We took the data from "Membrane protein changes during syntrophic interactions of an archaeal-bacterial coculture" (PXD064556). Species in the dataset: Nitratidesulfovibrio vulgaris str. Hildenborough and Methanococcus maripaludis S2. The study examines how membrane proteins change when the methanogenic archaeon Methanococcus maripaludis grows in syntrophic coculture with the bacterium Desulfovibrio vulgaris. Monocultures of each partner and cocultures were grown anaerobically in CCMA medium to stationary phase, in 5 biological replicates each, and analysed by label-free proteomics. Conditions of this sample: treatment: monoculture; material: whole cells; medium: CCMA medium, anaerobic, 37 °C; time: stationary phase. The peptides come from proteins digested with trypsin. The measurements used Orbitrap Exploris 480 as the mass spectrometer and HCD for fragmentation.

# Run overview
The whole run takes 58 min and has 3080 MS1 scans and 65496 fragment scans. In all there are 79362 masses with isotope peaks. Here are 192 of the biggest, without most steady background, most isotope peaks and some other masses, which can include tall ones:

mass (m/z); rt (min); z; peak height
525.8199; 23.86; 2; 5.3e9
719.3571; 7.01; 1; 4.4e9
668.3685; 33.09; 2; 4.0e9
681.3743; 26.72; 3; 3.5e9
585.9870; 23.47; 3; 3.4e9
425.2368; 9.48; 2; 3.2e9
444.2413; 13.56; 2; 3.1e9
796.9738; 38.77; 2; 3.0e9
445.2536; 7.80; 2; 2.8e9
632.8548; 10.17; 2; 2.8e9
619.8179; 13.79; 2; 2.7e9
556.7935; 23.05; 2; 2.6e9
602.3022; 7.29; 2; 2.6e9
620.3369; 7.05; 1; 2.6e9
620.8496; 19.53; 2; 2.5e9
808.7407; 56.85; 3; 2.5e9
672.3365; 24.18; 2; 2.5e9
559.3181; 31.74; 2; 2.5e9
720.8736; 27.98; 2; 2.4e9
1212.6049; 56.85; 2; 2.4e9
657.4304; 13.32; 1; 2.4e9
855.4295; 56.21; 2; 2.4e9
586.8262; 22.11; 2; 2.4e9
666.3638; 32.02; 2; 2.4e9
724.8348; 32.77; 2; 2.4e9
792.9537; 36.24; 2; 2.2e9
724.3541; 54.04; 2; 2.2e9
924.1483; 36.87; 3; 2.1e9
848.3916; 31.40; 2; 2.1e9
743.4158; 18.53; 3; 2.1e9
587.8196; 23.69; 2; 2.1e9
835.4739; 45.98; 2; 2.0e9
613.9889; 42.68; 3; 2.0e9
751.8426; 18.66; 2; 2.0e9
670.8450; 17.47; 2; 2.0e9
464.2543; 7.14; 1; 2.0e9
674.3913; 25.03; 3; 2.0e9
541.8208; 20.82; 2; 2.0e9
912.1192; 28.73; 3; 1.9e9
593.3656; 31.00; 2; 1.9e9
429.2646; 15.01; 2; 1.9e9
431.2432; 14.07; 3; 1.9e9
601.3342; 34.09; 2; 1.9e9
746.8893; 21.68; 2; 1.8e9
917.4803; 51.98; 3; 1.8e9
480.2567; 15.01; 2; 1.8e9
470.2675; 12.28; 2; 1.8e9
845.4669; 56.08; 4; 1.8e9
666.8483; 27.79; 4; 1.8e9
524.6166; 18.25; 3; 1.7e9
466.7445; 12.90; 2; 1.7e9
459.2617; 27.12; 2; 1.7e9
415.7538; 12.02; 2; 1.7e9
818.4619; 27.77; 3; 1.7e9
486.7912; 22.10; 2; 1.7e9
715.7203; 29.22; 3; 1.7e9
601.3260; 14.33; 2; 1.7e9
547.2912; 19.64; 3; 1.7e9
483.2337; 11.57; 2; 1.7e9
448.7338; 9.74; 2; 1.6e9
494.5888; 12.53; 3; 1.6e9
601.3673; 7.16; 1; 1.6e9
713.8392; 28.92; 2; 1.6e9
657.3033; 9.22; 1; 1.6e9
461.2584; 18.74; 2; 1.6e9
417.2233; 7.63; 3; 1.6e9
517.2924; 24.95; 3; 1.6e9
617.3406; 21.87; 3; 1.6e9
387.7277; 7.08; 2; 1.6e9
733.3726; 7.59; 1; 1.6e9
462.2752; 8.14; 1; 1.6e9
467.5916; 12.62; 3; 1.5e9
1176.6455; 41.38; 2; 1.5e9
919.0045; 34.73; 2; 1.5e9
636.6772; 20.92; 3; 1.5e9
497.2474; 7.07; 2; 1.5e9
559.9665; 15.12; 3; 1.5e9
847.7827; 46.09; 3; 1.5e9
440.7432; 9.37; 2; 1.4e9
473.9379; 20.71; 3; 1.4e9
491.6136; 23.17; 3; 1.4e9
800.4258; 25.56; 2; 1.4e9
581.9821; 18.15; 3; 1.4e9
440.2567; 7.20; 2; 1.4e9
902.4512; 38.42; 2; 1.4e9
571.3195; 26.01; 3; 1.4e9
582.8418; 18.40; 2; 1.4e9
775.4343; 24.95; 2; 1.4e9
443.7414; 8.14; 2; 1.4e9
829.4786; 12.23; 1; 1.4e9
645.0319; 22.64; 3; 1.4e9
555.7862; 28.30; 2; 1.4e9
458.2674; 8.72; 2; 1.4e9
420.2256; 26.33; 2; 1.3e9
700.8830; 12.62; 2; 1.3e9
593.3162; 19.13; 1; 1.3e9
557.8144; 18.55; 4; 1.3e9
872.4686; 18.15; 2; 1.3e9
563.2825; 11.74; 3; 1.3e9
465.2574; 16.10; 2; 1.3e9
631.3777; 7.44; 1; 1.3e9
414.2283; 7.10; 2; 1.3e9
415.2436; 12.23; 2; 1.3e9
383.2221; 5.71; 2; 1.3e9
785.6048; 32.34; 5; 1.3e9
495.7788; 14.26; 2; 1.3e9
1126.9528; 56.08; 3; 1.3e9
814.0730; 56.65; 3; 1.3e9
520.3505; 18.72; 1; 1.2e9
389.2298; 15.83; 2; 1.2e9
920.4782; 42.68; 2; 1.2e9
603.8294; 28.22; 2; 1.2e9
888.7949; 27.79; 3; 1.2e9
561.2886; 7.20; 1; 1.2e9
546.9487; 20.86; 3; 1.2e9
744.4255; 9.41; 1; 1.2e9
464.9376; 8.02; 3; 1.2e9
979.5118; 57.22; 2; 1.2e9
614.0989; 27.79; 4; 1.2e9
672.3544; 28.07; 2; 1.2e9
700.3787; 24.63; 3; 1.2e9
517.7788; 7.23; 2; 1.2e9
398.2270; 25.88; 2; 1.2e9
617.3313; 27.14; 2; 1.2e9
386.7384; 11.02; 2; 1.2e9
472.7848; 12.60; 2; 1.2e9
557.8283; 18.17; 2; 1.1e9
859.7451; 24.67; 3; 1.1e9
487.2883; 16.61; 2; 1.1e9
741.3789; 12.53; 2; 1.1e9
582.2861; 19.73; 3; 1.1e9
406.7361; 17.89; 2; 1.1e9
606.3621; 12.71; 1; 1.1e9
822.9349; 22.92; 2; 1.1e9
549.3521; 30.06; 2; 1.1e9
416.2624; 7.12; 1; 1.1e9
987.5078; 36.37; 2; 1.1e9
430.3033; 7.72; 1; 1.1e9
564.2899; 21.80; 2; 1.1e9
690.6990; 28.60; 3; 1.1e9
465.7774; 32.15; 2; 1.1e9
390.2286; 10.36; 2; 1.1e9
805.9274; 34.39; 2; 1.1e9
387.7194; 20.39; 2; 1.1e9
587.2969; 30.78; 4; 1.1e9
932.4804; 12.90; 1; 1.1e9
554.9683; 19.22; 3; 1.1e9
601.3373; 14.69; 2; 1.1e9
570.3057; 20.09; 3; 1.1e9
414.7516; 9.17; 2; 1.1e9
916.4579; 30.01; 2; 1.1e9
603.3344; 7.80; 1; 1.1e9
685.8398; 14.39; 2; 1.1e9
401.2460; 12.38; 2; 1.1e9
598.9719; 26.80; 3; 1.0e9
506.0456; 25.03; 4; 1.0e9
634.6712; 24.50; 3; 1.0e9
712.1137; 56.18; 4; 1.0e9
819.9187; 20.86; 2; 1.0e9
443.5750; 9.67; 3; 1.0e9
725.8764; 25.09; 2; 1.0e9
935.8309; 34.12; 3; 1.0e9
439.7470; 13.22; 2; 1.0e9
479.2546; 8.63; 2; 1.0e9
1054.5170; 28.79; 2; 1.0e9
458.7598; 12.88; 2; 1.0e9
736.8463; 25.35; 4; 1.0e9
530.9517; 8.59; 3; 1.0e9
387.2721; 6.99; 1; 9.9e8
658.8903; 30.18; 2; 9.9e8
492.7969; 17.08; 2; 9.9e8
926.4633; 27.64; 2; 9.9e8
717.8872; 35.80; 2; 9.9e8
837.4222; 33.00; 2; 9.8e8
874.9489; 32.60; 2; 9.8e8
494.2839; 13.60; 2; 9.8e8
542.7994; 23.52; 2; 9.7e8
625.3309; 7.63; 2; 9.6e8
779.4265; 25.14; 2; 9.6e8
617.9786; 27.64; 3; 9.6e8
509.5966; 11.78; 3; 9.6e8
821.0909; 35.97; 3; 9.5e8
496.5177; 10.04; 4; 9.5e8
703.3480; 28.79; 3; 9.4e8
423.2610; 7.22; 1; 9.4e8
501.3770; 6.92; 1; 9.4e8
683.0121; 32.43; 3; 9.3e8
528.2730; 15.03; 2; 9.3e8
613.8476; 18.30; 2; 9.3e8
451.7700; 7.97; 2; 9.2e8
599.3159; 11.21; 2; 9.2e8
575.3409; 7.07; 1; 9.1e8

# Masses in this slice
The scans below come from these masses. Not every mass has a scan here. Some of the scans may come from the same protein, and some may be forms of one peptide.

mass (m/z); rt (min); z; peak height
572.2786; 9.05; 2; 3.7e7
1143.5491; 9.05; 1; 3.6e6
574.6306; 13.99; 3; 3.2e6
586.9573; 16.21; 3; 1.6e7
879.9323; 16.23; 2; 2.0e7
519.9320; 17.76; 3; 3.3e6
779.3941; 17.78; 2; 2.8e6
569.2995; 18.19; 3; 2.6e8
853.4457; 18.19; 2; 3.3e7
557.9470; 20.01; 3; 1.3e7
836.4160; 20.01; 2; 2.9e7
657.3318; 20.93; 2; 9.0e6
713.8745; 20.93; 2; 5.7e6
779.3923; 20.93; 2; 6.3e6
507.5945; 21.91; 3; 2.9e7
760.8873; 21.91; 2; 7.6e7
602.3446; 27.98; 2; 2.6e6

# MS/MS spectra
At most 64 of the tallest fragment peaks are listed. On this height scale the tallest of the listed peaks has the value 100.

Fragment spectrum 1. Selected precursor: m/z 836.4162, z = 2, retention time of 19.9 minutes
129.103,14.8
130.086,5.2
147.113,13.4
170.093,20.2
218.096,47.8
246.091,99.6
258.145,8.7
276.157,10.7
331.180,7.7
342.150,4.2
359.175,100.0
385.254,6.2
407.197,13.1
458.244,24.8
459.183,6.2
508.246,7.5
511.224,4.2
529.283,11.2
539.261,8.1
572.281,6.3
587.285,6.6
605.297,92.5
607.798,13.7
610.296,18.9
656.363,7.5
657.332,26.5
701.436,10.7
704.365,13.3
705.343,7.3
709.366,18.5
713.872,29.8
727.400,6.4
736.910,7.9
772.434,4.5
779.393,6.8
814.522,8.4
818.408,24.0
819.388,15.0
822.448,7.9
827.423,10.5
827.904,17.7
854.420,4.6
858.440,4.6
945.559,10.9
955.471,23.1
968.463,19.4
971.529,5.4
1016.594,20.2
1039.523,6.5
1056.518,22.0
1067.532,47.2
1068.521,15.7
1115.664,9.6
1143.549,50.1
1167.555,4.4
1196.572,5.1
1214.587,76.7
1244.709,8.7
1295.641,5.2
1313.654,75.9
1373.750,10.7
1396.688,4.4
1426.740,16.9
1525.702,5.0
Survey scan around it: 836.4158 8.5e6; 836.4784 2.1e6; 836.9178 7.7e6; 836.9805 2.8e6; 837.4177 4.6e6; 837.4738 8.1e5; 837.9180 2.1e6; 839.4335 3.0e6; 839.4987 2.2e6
Peaks accounted for: y1+ (147.113) | y2+ (276.157) | y3+ (407.197) | y4+ (508.246) | y5+ (605.297) | y6+ (704.365) | y7+ (818.408) | y8+ (955.471) | y9+ (1056.518) | y10+ (1143.549) | y10++ (572.281) | y11+ (1214.587) | y11++ (607.798) | y12+ (1313.654) | y12++ (657.332) | y13+ (1426.740) | y13++ (713.872) | y14++ (779.393) | b2+ (246.091) | b3+ (359.175) | b4+ (458.244) | b5+ (529.283) | b8+ (854.420) | b9+ (968.463) | b10+ (1067.532) | y1-H2O+ (129.103) | y1-NH3+ (130.086) | y2-H2O+ (258.145) | y5-H2O+ (587.285) | y11-H2O+ (1196.572) | y12-H2O+ (1295.641) | b3-NH3+ (342.150) | a2+ (218.096) | a3+ (331.180) | prec-NH3++ (827.904)
Likeliest peptide: NMIVASTHNVPTMEK - 99%
Protein: F420-non-reducing hydrogenase subunit alpha (vhuA, Q6LWL5)

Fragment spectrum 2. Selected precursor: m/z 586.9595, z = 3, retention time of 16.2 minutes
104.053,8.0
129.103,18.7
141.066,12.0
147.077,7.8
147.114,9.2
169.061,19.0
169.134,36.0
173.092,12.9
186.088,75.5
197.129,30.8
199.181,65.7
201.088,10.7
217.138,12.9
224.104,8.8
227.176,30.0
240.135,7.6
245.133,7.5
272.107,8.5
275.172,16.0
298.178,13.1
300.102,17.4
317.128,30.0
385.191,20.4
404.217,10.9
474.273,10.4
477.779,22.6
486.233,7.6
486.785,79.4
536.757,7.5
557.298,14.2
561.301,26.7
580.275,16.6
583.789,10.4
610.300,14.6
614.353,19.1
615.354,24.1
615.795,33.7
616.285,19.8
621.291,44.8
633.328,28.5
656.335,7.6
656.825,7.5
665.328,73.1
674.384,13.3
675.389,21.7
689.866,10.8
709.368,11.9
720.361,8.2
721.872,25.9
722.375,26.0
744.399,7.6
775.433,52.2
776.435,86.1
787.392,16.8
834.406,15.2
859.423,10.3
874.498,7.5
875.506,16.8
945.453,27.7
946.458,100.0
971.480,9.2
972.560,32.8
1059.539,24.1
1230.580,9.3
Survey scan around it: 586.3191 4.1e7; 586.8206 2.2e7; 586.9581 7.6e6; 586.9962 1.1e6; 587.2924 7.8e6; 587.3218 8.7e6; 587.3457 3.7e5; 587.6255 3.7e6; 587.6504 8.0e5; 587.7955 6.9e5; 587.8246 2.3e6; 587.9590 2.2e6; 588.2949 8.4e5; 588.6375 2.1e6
Against scan 1, the neutral mass is about 87.04 Da heavier. The peaks in common include scan 1's y1+. Moved by the same mass, divided by the ion's charge: that scan's y10+ to 1230.580 (y11+ here), y10++ to 615.795 (y11++ here).
Peaks accounted for: y1+ (147.114) | y5+ (621.291) | y6+ (720.361) | y7+ (834.406) | y8++ (486.233) | y9++ (536.757) | y10++ (580.275) | y11+ (1230.580) | y11++ (615.795) | y12++ (665.328) | y13++ (721.872) | y14++ (787.392) | b2+ (186.088) | b3+ (317.128) | y1-H2O+ (129.103) | y5-CH4SO+ (557.298) | y12-CH4SO++ (633.328) | b2-NH3+ (169.061) | b3-NH3+ (300.102) | internal VPT (298.178) | immonium M (104.053) | y13++ M+1 (722.375)
Likeliest peptide: ANMIVASTHNVPTM(+15.99)EK - 99%
Protein: F420-non-reducing hydrogenase subunit alpha (vhuA, Q6LWL5)
Further peaks fit a co-eluting peptide: AEPVTISPTTR (2+), giving b2+ (201.088) | y5+ (561.301) | y6+ (674.384) | y7+ (775.433) | y8+ (874.498)

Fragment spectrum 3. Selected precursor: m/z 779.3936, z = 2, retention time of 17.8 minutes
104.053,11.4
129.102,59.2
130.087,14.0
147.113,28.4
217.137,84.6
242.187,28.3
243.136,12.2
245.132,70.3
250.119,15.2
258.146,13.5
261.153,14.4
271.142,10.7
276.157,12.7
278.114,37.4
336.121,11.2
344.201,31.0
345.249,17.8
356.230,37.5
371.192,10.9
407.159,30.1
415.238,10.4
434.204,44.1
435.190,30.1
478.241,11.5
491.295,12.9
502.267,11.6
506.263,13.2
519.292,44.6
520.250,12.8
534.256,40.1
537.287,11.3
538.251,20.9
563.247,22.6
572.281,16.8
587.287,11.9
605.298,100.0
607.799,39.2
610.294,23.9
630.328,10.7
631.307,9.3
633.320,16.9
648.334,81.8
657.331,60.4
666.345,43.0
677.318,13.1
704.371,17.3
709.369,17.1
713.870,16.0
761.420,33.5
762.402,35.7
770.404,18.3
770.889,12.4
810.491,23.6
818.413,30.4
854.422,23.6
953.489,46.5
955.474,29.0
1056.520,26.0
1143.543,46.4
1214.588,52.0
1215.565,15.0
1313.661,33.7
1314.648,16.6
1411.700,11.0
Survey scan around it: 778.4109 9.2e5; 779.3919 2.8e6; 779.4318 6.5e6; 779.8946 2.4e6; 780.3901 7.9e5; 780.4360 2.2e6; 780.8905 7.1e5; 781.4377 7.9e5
Against scan 1, this peptide measures about 114.05 Da lighter. Recurring here: that scan's y9+, y10+, y10++, y11+, y11++, y12+, y12++ and y13++. Moved by the same mass: scan 1's b3+ to 245.132 (b2+ here), b4+ to 344.201 (b3+ here), b5+ to 415.238 (b4+ here), b9+ to 854.422 (b8+ here), b10+ to 953.489 (b9+ here).
Peaks accounted for: y1+ (147.113) | y2+ (276.157) | y5+ (605.298) | y6+ (704.371) | y7+ (818.413) | y8+ (955.474) | y8++ (478.241) | y9+ (1056.520) | y10+ (1143.543) | y10++ (572.281) | y11+ (1214.588) | y11++ (607.799) | y12+ (1313.661) | y12++ (657.331) | y13++ (713.870) | b2+ (245.132) | b3+ (344.201) | b4+ (415.238) | b5+ (502.267) | b8+ (854.422) | b9+ (953.489) | y1-H2O+ (129.102) | y1-NH3+ (130.087) | y2-H2O+ (258.146) | y5-H2O+ (587.287) | y9-NH3++ (520.250) | y12-H2O++ (648.334) | a2+ (217.137) | prec-NH3++ (770.889) | immonium M (104.053)
Likeliest peptide: MIVASTHNVPTMEK - 99%
Protein: F420-non-reducing hydrogenase subunit alpha (vhuA, Q6LWL5)

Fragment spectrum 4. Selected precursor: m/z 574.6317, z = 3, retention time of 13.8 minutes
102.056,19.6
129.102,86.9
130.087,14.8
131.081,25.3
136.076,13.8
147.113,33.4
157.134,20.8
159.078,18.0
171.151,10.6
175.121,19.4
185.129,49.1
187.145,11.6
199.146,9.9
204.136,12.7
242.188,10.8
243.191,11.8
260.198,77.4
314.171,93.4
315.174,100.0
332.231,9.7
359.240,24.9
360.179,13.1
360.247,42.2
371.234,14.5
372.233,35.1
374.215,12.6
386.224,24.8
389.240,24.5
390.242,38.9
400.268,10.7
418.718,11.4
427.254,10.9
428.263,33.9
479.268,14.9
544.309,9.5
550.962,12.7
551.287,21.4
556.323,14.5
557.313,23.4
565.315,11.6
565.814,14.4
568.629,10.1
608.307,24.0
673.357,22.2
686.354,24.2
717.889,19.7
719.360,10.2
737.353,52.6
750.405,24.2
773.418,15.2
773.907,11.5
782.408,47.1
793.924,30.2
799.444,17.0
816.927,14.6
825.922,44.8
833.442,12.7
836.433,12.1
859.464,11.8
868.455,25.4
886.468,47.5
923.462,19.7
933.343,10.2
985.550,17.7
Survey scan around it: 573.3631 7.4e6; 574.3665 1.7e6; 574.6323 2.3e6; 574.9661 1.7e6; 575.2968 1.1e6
Peaks accounted for: y1+ (147.113) | y2+ (204.136) | y3+ (332.231) | y4+ (479.268) | y5+ (608.307) | y6+ (737.353) | y7+ (836.433) | y7++ (418.718) | y8+ (923.462) | y12++ (717.889) | y13++ (782.408) | y14++ (825.922) | b2+ (159.078) | b5+ (557.313) | b6+ (686.354) | b7+ (799.444) | b8+ (886.468) | b9+ (985.550) | y1-H2O+ (129.102) | y1-NH3+ (130.087) | y5-CH4SO+ (544.309) | y6-CH4SO+ (673.357) | y6-H2O++ (360.179) | y8-CH4SO+ (859.464) | y13-H2O++ (773.418) | y13-NH3++ (773.907) | y14-CH4SO++ (793.924) | y14-H2O++ (816.927) | b8-H2O+ (868.455) | a2+ (131.081) | prec-H2O+++ (568.629) | immonium E (102.056)
Likeliest peptide: ASEIRELSVEEM(+15.99)KGK - 99%
Protein: Large ribosomal subunit protein uL29 (rpl29, Q6LXE6)

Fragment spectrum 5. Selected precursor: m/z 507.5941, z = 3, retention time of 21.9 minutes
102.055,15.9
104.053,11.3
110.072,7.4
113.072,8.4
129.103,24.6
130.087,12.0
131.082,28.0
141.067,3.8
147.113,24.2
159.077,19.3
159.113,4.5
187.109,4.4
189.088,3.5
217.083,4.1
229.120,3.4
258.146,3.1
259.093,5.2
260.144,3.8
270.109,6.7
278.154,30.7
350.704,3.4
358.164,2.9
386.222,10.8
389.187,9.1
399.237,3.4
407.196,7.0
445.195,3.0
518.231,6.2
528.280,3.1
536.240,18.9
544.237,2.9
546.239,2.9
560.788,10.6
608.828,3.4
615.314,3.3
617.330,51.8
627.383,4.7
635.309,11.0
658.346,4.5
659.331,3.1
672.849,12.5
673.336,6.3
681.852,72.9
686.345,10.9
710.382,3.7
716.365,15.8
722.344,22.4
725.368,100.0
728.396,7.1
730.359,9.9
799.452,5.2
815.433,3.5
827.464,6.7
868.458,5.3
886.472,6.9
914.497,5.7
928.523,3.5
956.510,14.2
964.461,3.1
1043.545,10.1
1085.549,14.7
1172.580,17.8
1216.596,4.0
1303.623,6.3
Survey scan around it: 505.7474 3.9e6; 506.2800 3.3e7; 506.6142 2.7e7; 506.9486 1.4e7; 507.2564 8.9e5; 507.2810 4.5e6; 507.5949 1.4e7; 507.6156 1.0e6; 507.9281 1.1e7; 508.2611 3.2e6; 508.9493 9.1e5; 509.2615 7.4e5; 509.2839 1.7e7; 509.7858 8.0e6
Relative to scan 4, this peptide measures about 201.11 Da lighter. Recurring here: scan 4's b2+, b6+, b8+ and y1+. Shifted by that mass: that scan's y4+ to 278.154 (y2+ here), y5+ to 407.196 (y3+ here), y6+ to 536.240 (y4+ here), y7+ to 635.309 (y5+ here), y8+ to 722.344 (y6+ here).
Peaks accounted for: y1+ (147.113) | y2+ (278.154) | y3+ (407.196) | y4+ (536.240) | y5+ (635.309) | y6+ (722.344) | y8+ (964.461) | y9++ (560.788) | y10++ (617.330) | y11++ (681.852) | y12++ (725.368) | b2+ (159.077) | b6+ (686.345) | b8+ (886.472) | y1-H2O+ (129.103) | y1-NH3+ (130.087) | y2-H2O+ (260.144) | y3-H2O+ (389.187) | y4-H2O+ (518.231) | y11-H2O++ (672.849) | y11-NH3++ (673.336) | y12-H2O++ (716.365) | b2-H2O+ (141.067) | b3-H2O+ (270.109) | b8-H2O+ (868.458) | a2+ (131.082) | internal SV-CO (159.113) | internal SV (187.109) | internal SE-CO (189.088) | internal SE (217.083) | internal VE (229.120) | internal EE (259.093) | internal VEE (358.164) | internal EIR (399.237) | internal SVEE (445.195) | internal EIRE (528.280) | immonium E (102.055) | immonium M (104.053)
Likeliest peptide: ASEIRELSVEEMK - 99%
Protein: Large ribosomal subunit protein uL29 (rpl29, Q6LXE6)

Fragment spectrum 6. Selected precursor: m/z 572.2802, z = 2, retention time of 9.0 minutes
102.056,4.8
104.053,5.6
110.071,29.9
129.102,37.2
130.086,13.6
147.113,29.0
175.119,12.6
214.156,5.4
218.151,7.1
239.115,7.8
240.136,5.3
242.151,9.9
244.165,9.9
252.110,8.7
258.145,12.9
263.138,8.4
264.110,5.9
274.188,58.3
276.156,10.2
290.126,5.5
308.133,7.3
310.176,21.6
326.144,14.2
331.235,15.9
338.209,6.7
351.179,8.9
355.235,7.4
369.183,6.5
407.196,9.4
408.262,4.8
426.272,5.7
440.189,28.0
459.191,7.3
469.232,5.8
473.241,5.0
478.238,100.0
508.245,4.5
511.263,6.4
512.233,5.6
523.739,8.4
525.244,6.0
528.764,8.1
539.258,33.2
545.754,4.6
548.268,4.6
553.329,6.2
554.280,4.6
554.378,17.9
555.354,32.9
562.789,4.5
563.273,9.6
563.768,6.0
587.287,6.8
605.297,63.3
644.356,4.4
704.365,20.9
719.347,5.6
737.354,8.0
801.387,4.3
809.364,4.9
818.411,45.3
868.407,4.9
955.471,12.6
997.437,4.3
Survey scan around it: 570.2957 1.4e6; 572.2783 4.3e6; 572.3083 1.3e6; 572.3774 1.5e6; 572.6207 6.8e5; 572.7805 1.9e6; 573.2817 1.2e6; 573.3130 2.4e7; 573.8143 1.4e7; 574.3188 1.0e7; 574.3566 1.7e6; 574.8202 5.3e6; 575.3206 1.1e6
Against scan 3, the neutral mass is about 414.23 Da lighter. Recurring here: that scan's y1+, y2+, y5+, y6+, y7+, y8+ and y8++. Moved by the same mass: that scan's b8+ to 440.189 (b4+ here), b9+ to 539.258 (b5+ here).
Peaks accounted for: y1+ (147.113) | y2+ (276.156) | y3+ (407.196) | y4+ (508.245) | y5+ (605.297) | y6+ (704.365) | y7+ (818.411) | y8+ (955.471) | y8++ (478.238) | y9++ (528.764) | b3+ (326.144) | b4+ (440.189) | b5+ (539.258) | b7+ (737.354) | b7++ (369.183) | b8+ (868.407) | b9+ (997.437) | y1-H2O+ (129.102) | y1-NH3+ (130.086) | y2-H2O+ (258.145) | y5-H2O+ (587.287) | y7-NH3+ (801.387) | y8-H2O++ (469.232) | b3-H2O+ (308.133) | b7-H2O+ (719.347) | a5+ (511.263) | prec-H2O++ (563.273) | prec-NH3++ (563.768) | internal TH (239.115) | internal HN (252.110) | internal HNV (351.179) | internal PTME (459.191) | immonium E (102.056) | immonium M (104.053) | immonium H (110.071)
Likeliest peptide: STHNVPTMEK - 99%
Protein: F420-non-reducing hydrogenase subunit alpha (vhuA, Q6LWL5)

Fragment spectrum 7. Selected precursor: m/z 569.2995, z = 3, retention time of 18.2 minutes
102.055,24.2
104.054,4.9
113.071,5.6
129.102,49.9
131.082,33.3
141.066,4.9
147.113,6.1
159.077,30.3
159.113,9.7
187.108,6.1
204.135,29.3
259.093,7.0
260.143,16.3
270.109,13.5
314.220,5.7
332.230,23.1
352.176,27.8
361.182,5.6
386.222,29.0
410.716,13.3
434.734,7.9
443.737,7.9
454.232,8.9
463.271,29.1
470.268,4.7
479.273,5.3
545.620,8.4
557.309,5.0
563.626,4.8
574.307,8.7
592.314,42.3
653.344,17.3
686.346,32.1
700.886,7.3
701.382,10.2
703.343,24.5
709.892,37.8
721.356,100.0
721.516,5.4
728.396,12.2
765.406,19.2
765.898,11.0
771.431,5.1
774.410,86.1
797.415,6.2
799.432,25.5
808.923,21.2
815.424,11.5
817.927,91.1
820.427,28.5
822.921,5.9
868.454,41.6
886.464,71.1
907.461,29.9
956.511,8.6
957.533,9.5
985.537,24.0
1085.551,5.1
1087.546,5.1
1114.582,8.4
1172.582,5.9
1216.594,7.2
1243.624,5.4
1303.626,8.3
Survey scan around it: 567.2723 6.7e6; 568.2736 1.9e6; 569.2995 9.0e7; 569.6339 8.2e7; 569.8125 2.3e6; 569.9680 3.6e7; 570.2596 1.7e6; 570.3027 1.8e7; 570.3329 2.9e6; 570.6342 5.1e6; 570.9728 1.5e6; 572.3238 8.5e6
Against scan 4, the neutral mass is about 16.00 Da lighter. Shared peaks include that scan's b5+, b6+, b7+, b8+, b9+, y1+, y2+ and y3+. Moved by the same mass, divided by the ion's charge: scan 4's y4+ to 463.271, y5+ to 592.314, y6+ to 721.356, y7+ to 820.427, y7++ to 410.716.
Peaks accounted for: y1+ (147.113) | y2+ (204.135) | y3+ (332.230) | y4+ (463.271) | y5+ (592.314) | y6+ (721.356) | y6++ (361.182) | y7+ (820.427) | y7++ (410.716) | y8+ (907.461) | y8++ (454.232) | y11++ (653.344) | y12++ (709.892) | y13++ (774.410) | y14++ (817.927) | y14+++ (545.620) | b2+ (159.077) | b5+ (557.309) | b6+ (686.346) | b7+ (799.432) | b8+ (886.464) | b8++ (443.737) | b9+ (985.537) | b10+ (1114.582) | b11+ (1243.624) | y1-H2O+ (129.102) | y2-NH3+ (187.108) | y3-H2O+ (314.220) | y5-H2O+ (574.307) | y6-H2O+ (703.343) | y6-H2O++ (352.176) | y12-H2O++ (700.886) | y12-NH3++ (701.382) | y13-H2O++ (765.406) | y13-NH3++ (765.898) | y14-H2O++ (808.923) | b2-H2O+ (141.066) | b3-H2O+ (270.109) | b8-H2O+ (868.454) | b8-H2O++ (434.734) | a2+ (131.082) | a9+ (957.533) | prec-NH3+++ (563.626) | internal EE (259.093) | internal MK (260.143) | immonium E (102.055) | immonium M (104.054)
Likeliest peptide: ASEIRELSVEEMKGK - 99%
Protein: Large ribosomal subunit protein uL29 (rpl29, Q6LXE6)

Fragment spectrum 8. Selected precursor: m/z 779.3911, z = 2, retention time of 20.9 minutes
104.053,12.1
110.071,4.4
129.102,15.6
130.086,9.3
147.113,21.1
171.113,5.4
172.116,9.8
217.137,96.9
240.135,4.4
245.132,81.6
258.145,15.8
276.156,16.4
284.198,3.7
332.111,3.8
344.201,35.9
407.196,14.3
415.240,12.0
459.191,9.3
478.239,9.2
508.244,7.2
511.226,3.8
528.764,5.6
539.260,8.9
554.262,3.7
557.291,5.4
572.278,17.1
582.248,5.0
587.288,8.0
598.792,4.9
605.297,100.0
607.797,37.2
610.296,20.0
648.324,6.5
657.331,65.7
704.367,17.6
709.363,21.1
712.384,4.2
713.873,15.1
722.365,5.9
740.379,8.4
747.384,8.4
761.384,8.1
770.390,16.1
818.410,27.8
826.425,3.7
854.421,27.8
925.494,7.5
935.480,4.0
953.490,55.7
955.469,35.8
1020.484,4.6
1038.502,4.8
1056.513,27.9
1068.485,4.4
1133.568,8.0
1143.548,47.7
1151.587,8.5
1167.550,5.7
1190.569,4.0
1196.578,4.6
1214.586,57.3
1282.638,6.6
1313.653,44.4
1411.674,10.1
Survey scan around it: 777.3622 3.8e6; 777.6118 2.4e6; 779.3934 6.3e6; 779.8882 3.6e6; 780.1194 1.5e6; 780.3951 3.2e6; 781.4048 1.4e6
The same precursor as scan 3, but 3 min later. The peaks in common include that scan's y9+, y10+, y10++, y11+, y11++, y12+, y12++ and y13++.
Peaks accounted for: y1+ (147.113) | y2+ (276.156) | y3+ (407.196) | y4+ (508.244) | y5+ (605.297) | y6+ (704.367) | y7+ (818.410) | y8+ (955.469) | y8++ (478.239) | y9+ (1056.513) | y9++ (528.764) | y10+ (1143.548) | y10++ (572.278) | y11+ (1214.586) | y11++ (607.797) | y12+ (1313.653) | y12++ (657.331) | y13++ (713.873) | b2+ (245.132) | b3+ (344.201) | b4+ (415.240) | b7+ (740.379) | b8+ (854.421) | b9+ (953.490) | b11+ (1151.587) | b12+ (1282.638) | b13+ (1411.674) | y1-H2O+ (129.102) | y1-NH3+ (130.086) | y2-H2O+ (258.145) | y5-H2O+ (587.288) | y9-H2O+ (1038.502) | y11-H2O+ (1196.578) | y11-H2O++ (598.792) | y12-H2O++ (648.324) | b7-H2O+ (722.365) | b9-H2O+ (935.480) | a2+ (217.137) | a7+ (712.384) | a8+ (826.425) | a9+ (925.494) | prec-H2O++ (770.390) | internal VA (171.113) | internal IVA (284.198) | internal PTME (459.191) | immonium M (104.053) | immonium H (110.071)
Likeliest peptide: MIVASTHNVPTMEK - 99%
Protein: F420-non-reducing hydrogenase subunit alpha (vhuA, Q6LWL5)

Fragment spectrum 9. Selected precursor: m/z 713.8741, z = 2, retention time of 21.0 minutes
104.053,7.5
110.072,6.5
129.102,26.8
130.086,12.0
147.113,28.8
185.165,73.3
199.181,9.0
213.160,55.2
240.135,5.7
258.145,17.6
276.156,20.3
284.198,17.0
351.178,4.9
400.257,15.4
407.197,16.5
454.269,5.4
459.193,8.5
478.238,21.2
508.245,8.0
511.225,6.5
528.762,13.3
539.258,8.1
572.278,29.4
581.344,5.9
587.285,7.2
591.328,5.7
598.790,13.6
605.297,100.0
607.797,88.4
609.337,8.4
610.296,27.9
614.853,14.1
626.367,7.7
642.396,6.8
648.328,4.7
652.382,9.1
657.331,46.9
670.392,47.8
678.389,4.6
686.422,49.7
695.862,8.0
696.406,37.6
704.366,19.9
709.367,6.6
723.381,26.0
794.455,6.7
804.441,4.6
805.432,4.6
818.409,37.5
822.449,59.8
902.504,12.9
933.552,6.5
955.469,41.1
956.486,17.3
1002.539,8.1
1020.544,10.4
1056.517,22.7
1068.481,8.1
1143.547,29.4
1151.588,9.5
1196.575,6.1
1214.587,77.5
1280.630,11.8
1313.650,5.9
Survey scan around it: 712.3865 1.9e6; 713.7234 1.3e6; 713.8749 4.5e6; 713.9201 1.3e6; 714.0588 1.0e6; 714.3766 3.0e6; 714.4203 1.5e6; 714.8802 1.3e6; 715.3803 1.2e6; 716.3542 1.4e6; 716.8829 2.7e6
Compared with scan 8, the neutral mass is about 131.03 Da lighter. The two peak together, so the shorter may have broken off the longer in the ion source. Recurring here: that scan's y9+, y9++, y10+, y10++, y11+, y11++, y12+ and y12++. Moved by the same mass: scan 8's b3+ to 213.160 (b2+ here), b7+ to 609.337 (b6+ here), b8+ to 723.381 (b7+ here), b9+ to 822.449 (b8+ here), b11+ to 1020.544 (b10+ here).
Peaks accounted for: y1+ (147.113) | y2+ (276.156) | y3+ (407.197) | y4+ (508.245) | y5+ (605.297) | y6+ (704.366) | y7+ (818.409) | y8+ (955.469) | y8++ (478.238) | y9+ (1056.517) | y9++ (528.762) | y10+ (1143.547) | y10++ (572.278) | y11+ (1214.587) | y11++ (607.797) | y12+ (1313.650) | y12++ (657.331) | b2+ (213.160) | b3+ (284.198) | b6+ (609.337) | b7+ (723.381) | b8+ (822.449) | b10+ (1020.544) | b11+ (1151.588) | b12+ (1280.630) | y1-H2O+ (129.102) | y1-NH3+ (130.086) | y2-H2O+ (258.145) | y5-H2O+ (587.285) | y11-H2O+ (1196.575) | y11-H2O++ (598.790) | y12-H2O++ (648.328) | b5-H2O+ (454.269) | b6-H2O+ (591.328) | b8-H2O+ (804.441) | b10-H2O+ (1002.539) | a2+ (185.165) | a6+ (581.344) | a8+ (794.455) | internal HNV (351.178) | internal PTME (459.193) | immonium M (104.053) | immonium H (110.072)
Likeliest peptide: IVASTHNVPTMEK - 99%
Protein: F420-non-reducing hydrogenase subunit alpha (vhuA, Q6LWL5)

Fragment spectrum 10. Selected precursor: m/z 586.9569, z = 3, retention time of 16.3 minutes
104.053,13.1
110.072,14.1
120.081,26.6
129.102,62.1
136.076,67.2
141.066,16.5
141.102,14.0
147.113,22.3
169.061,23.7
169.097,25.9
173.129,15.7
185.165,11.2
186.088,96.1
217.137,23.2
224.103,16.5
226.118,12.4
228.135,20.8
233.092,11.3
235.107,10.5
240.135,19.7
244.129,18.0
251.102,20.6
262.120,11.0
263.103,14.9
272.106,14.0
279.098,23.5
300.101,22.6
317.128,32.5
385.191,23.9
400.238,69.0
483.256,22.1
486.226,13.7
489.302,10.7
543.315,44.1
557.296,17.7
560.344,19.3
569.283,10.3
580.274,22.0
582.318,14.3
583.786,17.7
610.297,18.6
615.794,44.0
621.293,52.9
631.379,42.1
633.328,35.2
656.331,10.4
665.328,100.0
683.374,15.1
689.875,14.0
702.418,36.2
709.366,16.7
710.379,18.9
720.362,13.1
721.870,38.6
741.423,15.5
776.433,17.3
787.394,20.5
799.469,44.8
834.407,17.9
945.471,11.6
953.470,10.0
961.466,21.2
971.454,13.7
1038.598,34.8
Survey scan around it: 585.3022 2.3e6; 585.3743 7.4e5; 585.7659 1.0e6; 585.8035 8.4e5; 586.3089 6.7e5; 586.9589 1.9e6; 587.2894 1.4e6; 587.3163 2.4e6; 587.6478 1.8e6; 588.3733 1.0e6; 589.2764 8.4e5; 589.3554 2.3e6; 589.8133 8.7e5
The same precursor as scan 2 and at about the same time. Shared peaks include scan 2's y5+, y6+, y7+, y10++, y11++, y12++, y13++ and y14++.
Peaks accounted for: y1+ (147.113) | y5+ (621.293) | y6+ (720.362) | y7+ (834.407) | y8+ (971.454) | y10++ (580.274) | y11++ (615.794) | y12++ (665.328) | y13++ (721.870) | y14++ (787.394) | b2+ (186.088) | b3+ (317.128) | y1-H2O+ (129.102) | y5-CH4SO+ (557.296) | y12-CH4SO++ (633.328) | y12-H2O++ (656.331) | y13-CH4SO++ (689.875) | b2-NH3+ (169.061) | b3-NH3+ (300.101) | immonium M (104.053) | immonium H (110.072)
Likeliest peptide: ANMIVASTHNVPTM(+15.99)EK - 99%
Protein: F420-non-reducing hydrogenase subunit alpha (vhuA, Q6LWL5)

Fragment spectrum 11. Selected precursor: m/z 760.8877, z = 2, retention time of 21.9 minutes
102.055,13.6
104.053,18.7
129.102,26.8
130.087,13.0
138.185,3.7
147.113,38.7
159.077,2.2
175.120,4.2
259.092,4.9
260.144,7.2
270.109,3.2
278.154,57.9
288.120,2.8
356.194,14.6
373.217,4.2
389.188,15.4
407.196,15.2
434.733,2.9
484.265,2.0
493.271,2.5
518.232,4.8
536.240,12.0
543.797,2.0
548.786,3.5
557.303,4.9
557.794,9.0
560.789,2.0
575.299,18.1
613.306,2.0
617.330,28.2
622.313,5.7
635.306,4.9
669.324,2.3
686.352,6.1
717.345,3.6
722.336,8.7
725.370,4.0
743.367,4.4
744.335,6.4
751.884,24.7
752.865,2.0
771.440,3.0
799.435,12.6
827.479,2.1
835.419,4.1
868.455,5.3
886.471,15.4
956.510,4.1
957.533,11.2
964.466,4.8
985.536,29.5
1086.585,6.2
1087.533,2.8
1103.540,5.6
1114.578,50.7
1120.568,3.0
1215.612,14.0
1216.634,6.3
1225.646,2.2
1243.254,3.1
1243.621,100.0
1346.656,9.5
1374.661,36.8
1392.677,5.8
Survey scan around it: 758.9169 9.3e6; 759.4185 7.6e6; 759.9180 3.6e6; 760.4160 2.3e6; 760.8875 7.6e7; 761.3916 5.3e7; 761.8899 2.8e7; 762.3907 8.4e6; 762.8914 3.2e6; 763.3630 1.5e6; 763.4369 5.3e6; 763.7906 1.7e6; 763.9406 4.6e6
Same neutral mass as scan 5, at another charge and at about the same time. Shared peaks include that scan's y3+, y4+, y5+, y6+, y8+, y9++, y10++ and y12++.
Peaks accounted for: y1+ (147.113) | y2+ (278.154) | y3+ (407.196) | y4+ (536.240) | y5+ (635.306) | y6+ (722.336) | y7+ (835.419) | y8+ (964.466) | y9+ (1120.568) | y9++ (560.789) | y10++ (617.330) | y12++ (725.370) | b2+ (159.077) | b3+ (288.120) | b5+ (557.303) | b6+ (686.352) | b7+ (799.435) | b8+ (886.471) | b9+ (985.536) | b9++ (493.271) | b10+ (1114.578) | b10++ (557.794) | b11+ (1243.621) | b11++ (622.313) | b12+ (1374.661) | y1-H2O+ (129.102) | y1-NH3+ (130.087) | y2-H2O+ (260.144) | y3-H2O+ (389.188) | y4-H2O+ (518.232) | y9-NH3+ (1103.540) | y10-NH3+ (1216.634) | b3-H2O+ (270.109) | b6-NH3+ (669.324) | b8-H2O+ (868.455) | b8-H2O++ (434.733) | b9-H2O++ (484.265) | b10-H2O++ (548.786) | b11-H2O++ (613.306) | a7+ (771.440) | a9+ (957.533) | a10+ (1086.585) | prec-H2O++ (751.884) | internal EE (259.092) | immonium E (102.055) | immonium M (104.053)
Likeliest peptide: ASEIRELSVEEMK - 99%
Protein: Large ribosomal subunit protein uL29 (rpl29, Q6LXE6)

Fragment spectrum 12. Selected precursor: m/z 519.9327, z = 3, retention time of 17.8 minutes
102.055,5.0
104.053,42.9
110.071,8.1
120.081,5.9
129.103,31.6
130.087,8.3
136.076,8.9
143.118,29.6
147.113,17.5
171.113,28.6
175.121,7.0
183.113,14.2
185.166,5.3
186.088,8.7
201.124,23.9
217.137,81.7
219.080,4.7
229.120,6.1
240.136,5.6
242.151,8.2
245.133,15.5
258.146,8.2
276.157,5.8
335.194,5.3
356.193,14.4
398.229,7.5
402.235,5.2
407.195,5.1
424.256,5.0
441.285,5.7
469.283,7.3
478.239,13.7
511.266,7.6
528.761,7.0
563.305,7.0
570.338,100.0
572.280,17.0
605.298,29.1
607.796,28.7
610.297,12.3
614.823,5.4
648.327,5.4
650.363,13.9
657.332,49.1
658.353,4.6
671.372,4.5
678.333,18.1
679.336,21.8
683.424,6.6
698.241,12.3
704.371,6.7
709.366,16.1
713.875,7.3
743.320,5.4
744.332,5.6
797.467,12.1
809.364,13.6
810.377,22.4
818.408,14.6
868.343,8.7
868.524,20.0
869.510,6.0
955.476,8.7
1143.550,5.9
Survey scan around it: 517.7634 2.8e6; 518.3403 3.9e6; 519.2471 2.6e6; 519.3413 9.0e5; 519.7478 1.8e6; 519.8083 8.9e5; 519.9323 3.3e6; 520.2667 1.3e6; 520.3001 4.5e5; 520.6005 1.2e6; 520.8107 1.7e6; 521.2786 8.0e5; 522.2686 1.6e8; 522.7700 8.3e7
Same neutral mass as scan 3, in a different charge state and at about the same time. The peaks in common include scan 3's y7+, y8+, y8++, y10+, y10++, y11++, y12++ and y13++.
Peaks accounted for: y1+ (147.113) | y2+ (276.157) | y3+ (407.195) | y5+ (605.298) | y6+ (704.371) | y7+ (818.408) | y8+ (955.476) | y8++ (478.239) | y9++ (528.761) | y10+ (1143.550) | y10++ (572.280) | y11++ (607.796) | y12++ (657.332) | y13++ (713.875) | b2+ (245.133) | y1-H2O+ (129.103) | y1-NH3+ (130.087) | y2-H2O+ (258.146) | y12-H2O++ (648.327) | a2+ (217.137) | internal VA-CO (143.118) | internal VA (171.113) | immonium E (102.055) | immonium M (104.053) | immonium H (110.071)
Likeliest peptide: MIVASTHNVPTMEK - 99%
Protein: F420-non-reducing hydrogenase subunit alpha (vhuA, Q6LWL5)

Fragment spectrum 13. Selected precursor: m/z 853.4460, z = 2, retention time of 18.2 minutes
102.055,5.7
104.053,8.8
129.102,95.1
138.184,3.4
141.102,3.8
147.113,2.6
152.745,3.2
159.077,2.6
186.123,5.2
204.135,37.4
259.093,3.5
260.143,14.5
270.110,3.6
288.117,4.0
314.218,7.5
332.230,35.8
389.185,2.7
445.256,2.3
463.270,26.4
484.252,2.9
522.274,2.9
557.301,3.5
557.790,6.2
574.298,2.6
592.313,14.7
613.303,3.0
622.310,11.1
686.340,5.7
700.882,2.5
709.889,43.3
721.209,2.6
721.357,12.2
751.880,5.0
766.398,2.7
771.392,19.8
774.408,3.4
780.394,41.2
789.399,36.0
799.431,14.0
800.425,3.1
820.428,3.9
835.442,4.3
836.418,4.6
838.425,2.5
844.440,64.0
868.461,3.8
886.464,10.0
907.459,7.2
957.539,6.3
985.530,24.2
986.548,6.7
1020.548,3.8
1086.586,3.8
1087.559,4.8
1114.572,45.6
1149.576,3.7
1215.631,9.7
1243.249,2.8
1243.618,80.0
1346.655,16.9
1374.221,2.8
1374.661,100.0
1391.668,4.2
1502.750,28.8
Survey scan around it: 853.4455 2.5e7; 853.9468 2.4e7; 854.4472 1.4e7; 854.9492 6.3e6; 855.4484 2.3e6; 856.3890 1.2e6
The same neutral mass as scan 7, in a different charge state and at about the same time. The peaks in common include scan 7's y3+, y4+, y5+, y6+, y7+, y8+, y12++ and y13++.
Peaks accounted for: y1+ (147.113) | y2+ (204.135) | y3+ (332.230) | y4+ (463.270) | y5+ (592.313) | y6+ (721.357) | y7+ (820.428) | y8+ (907.459) | y9+ (1020.548) | y10+ (1149.576) | y12++ (709.889) | y13++ (774.408) | b2+ (159.077) | b3+ (288.117) | b5+ (557.301) | b6+ (686.340) | b7+ (799.431) | b8+ (886.464) | b9+ (985.530) | b10+ (1114.572) | b10++ (557.790) | b11+ (1243.618) | b11++ (622.310) | b12+ (1374.661) | b13+ (1502.750) | b13++ (751.880) | b14++ (780.394) | y1-H2O+ (129.102) | y2-H2O+ (186.123) | y3-H2O+ (314.218) | y5-H2O+ (574.298) | y12-H2O++ (700.882) | b3-H2O+ (270.110) | b8-H2O+ (868.461) | b11-H2O++ (613.303) | b14-H2O++ (771.392) | a9+ (957.539) | a10+ (1086.586) | a11+ (1215.631) | a12+ (1346.655) | prec-H2O++ (844.440) | internal EE (259.093) | internal MK (260.143) | internal EMK (389.185) | immonium E (102.055) | immonium M (104.053)
Likeliest peptide: ASEIRELSVEEMKGK - 99%
Protein: Large ribosomal subunit protein uL29 (rpl29, Q6LXE6)

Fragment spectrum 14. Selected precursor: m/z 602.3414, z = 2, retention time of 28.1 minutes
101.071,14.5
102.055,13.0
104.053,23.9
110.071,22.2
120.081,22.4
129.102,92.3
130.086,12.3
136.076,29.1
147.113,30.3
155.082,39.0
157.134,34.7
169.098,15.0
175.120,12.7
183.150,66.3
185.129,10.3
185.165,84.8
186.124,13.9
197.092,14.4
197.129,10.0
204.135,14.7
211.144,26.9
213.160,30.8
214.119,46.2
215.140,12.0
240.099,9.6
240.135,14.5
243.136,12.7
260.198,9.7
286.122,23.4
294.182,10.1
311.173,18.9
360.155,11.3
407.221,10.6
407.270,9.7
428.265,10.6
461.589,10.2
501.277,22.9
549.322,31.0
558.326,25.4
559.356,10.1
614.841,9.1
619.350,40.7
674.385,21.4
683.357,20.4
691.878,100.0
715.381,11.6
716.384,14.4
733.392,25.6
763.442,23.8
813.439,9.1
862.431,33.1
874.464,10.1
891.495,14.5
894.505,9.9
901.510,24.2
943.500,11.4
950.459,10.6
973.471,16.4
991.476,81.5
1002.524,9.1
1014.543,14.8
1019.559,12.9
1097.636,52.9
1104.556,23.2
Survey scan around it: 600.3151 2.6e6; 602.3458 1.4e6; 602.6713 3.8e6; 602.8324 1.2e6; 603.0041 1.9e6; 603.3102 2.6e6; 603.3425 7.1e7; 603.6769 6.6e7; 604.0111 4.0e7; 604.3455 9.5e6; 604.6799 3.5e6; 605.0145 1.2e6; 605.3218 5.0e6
Peaks accounted for: y1+ (147.113) | y2+ (294.182) | y7+ (763.442) | y8+ (891.495) | y9+ (1019.559) | b2+ (185.129) | y1-H2O+ (129.102) | y1-NH3+ (130.086) | y6-H2O+ (674.385) | y8-NH3+ (874.464) | y9-NH3+ (1002.524) | y9-H2O++ (501.277) | a2+ (157.134) | immonium Q (101.071) | immonium E (102.055) | immonium F (120.081)
Likeliest peptide: AIQQAAEVVFK - 99%
Protein: F420-non-reducing hydrogenase subunit alpha (vhuA, Q6LWL5)
Further peaks fit a co-eluting peptide: VNPIPGMPVNIDNKIGK (3+), giving y2+ (204.135) | b2+ (214.119) | b3+ (311.173) | y5+ (559.356) | y8+ (901.510) | y10+ (1097.636)

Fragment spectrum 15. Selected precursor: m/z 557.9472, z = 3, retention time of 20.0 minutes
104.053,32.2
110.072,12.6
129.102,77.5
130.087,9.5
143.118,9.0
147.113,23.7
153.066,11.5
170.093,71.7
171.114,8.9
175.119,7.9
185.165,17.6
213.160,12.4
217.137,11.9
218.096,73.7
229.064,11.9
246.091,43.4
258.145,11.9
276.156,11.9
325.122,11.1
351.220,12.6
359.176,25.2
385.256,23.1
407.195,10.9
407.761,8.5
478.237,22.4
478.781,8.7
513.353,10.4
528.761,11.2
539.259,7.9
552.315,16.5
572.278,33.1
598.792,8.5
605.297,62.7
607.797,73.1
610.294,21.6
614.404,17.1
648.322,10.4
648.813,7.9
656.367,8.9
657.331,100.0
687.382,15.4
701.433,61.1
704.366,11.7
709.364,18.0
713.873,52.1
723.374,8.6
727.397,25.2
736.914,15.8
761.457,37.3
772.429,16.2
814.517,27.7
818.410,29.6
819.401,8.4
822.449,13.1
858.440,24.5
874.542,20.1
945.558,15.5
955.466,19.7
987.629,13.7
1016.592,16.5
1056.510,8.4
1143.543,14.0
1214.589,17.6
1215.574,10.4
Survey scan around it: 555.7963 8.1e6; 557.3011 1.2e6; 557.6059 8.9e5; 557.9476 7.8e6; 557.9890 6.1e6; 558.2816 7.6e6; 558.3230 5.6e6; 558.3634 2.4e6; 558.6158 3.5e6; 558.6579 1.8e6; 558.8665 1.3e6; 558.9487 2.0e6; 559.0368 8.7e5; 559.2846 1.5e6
The same neutral mass as scan 1, in a different charge state and at about the same time. The peaks in common include that scan's y8+, y9+, y10+, y10++, y11+, y11++, y12++ and y13++.
Peaks accounted for: y1+ (147.113) | y2+ (276.156) | y3+ (407.195) | y5+ (605.297) | y6+ (704.366) | y7+ (818.410) | y8+ (955.466) | y8++ (478.237) | y9+ (1056.510) | y9++ (528.761) | y10+ (1143.543) | y10++ (572.278) | y11+ (1214.589) | y11++ (607.797) | y12++ (657.331) | y13++ (713.873) | b2+ (246.091) | b3+ (359.176) | y1-H2O+ (129.102) | y1-NH3+ (130.087) | y2-H2O+ (258.145) | y11-H2O++ (598.792) | y12-H2O++ (648.322) | y12-NH3++ (648.813) | b2-NH3+ (229.064) | a2+ (218.096) | internal VA-CO (143.118) | internal VA (171.114) | internal IV-CO (185.165) | internal IV (213.160) | immonium M (104.053) | immonium H (110.072)
Likeliest peptide: NMIVASTHNVPTMEK - 99%
Protein: F420-non-reducing hydrogenase subunit alpha (vhuA, Q6LWL5)

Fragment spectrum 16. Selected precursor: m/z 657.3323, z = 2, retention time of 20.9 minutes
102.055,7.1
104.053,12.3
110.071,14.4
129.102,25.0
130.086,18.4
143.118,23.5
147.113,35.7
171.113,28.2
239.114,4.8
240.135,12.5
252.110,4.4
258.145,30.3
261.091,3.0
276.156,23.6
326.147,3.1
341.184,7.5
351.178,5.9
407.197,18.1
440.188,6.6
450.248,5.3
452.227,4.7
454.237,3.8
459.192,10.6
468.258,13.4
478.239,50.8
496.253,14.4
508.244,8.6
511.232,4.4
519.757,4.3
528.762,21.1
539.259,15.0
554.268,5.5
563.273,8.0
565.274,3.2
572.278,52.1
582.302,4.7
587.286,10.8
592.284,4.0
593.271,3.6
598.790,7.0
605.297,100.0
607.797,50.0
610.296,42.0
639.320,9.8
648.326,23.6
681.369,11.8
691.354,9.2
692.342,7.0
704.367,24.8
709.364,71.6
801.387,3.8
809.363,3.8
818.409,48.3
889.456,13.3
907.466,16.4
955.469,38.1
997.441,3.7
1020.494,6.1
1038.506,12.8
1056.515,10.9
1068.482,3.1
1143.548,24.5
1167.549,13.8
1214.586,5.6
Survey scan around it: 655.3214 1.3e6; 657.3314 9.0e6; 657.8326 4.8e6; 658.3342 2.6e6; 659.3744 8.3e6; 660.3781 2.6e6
Compared with scan 9, this peptide measures about 113.08 Da lighter. The two peak together, so the shorter may have broken off the longer in the ion source. Recurring here: that scan's y8+, y8++, y9+, y9++, y10+, y10++, y11+ and y11++. Shifted by that mass: that scan's b3+ to 171.113 (b2+ here), b6+ to 496.253 (b5+ here), b7+ to 610.296 (b6+ here), b8+ to 709.364 (b7+ here), b10+ to 907.466 (b9+ here).
Peaks accounted for: y1+ (147.113) | y2+ (276.156) | y3+ (407.197) | y4+ (508.244) | y5+ (605.297) | y6+ (704.367) | y7+ (818.409) | y8+ (955.469) | y8++ (478.239) | y9+ (1056.515) | y9++ (528.762) | y10+ (1143.548) | y10++ (572.278) | y11+ (1214.586) | y11++ (607.797) | b2+ (171.113) | b3+ (258.145) | b5+ (496.253) | b6+ (610.296) | b7+ (709.364) | b9+ (907.466) | b9++ (454.237) | b10+ (1038.506) | b10++ (519.757) | b11+ (1167.549) | y1-H2O+ (129.102) | y1-NH3+ (130.086) | y5-H2O+ (587.286) | y7-NH3+ (801.387) | y10-H2O++ (563.273) | y11-H2O++ (598.790) | b3-H2O+ (240.135) | b4-H2O+ (341.184) | b6-H2O+ (592.284) | b6-NH3+ (593.271) | b7-H2O+ (691.354) | b7-NH3+ (692.342) | b9-H2O+ (889.456) | b10-H2O+ (1020.494) | a2+ (143.118) | a5+ (468.258) | a6+ (582.302) | a7+ (681.369) | prec-H2O++ (648.326) | internal TH (239.114) | internal HN (252.110) | internal ME (261.091) | internal STH (326.147) | internal HNV (351.178) | internal STHN (440.188) | internal THNV (452.227) | internal PTME (459.192) | immonium E (102.055) | immonium M (104.053) | immonium H (110.071)
Likeliest peptide: VASTHNVPTMEK - 99%
Protein: F420-non-reducing hydrogenase subunit alpha (vhuA, Q6LWL5)

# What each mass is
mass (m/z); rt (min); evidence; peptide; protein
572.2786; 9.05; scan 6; STHNVPTMEK; vhuA
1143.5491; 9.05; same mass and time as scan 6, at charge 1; STHNVPTMEK; vhuA
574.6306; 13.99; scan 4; ASEIRELSVEEM(+15.99)KGK; rpl29
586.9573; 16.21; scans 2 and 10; ANMIVASTHNVPTM(+15.99)EK; vhuA
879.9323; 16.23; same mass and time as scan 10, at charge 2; ANMIVASTHNVPTM(+15.99)EK; vhuA
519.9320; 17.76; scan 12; MIVASTHNVPTMEK; vhuA
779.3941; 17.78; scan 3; MIVASTHNVPTMEK; vhuA
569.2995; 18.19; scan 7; ASEIRELSVEEMKGK; rpl29
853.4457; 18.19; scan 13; ASEIRELSVEEMKGK; rpl29
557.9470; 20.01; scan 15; NMIVASTHNVPTMEK; vhuA
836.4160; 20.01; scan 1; NMIVASTHNVPTMEK; vhuA
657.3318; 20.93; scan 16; VASTHNVPTMEK; vhuA
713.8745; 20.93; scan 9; IVASTHNVPTMEK; vhuA
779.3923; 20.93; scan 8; MIVASTHNVPTMEK; vhuA
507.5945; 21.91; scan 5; ASEIRELSVEEMK; rpl29
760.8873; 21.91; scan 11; ASEIRELSVEEMK; rpl29
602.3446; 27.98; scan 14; AIQQAAEVVFK; vhuA

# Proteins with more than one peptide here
- Scans 1, 2, 3, 6, 8, 9, 10, 12, 14, 15 and 16: 7 peptides of F420-non-reducing hydrogenase subunit alpha (vhuA, Q6LWL5). These scans cover residues 392-418 of its 418 residues.
- Scans 4, 5, 7, 11 and 13: 2 peptides of Large ribosomal subunit protein uL29 (rpl29, Q6LXE6). These scans cover residues 6-20 of its 71 residues.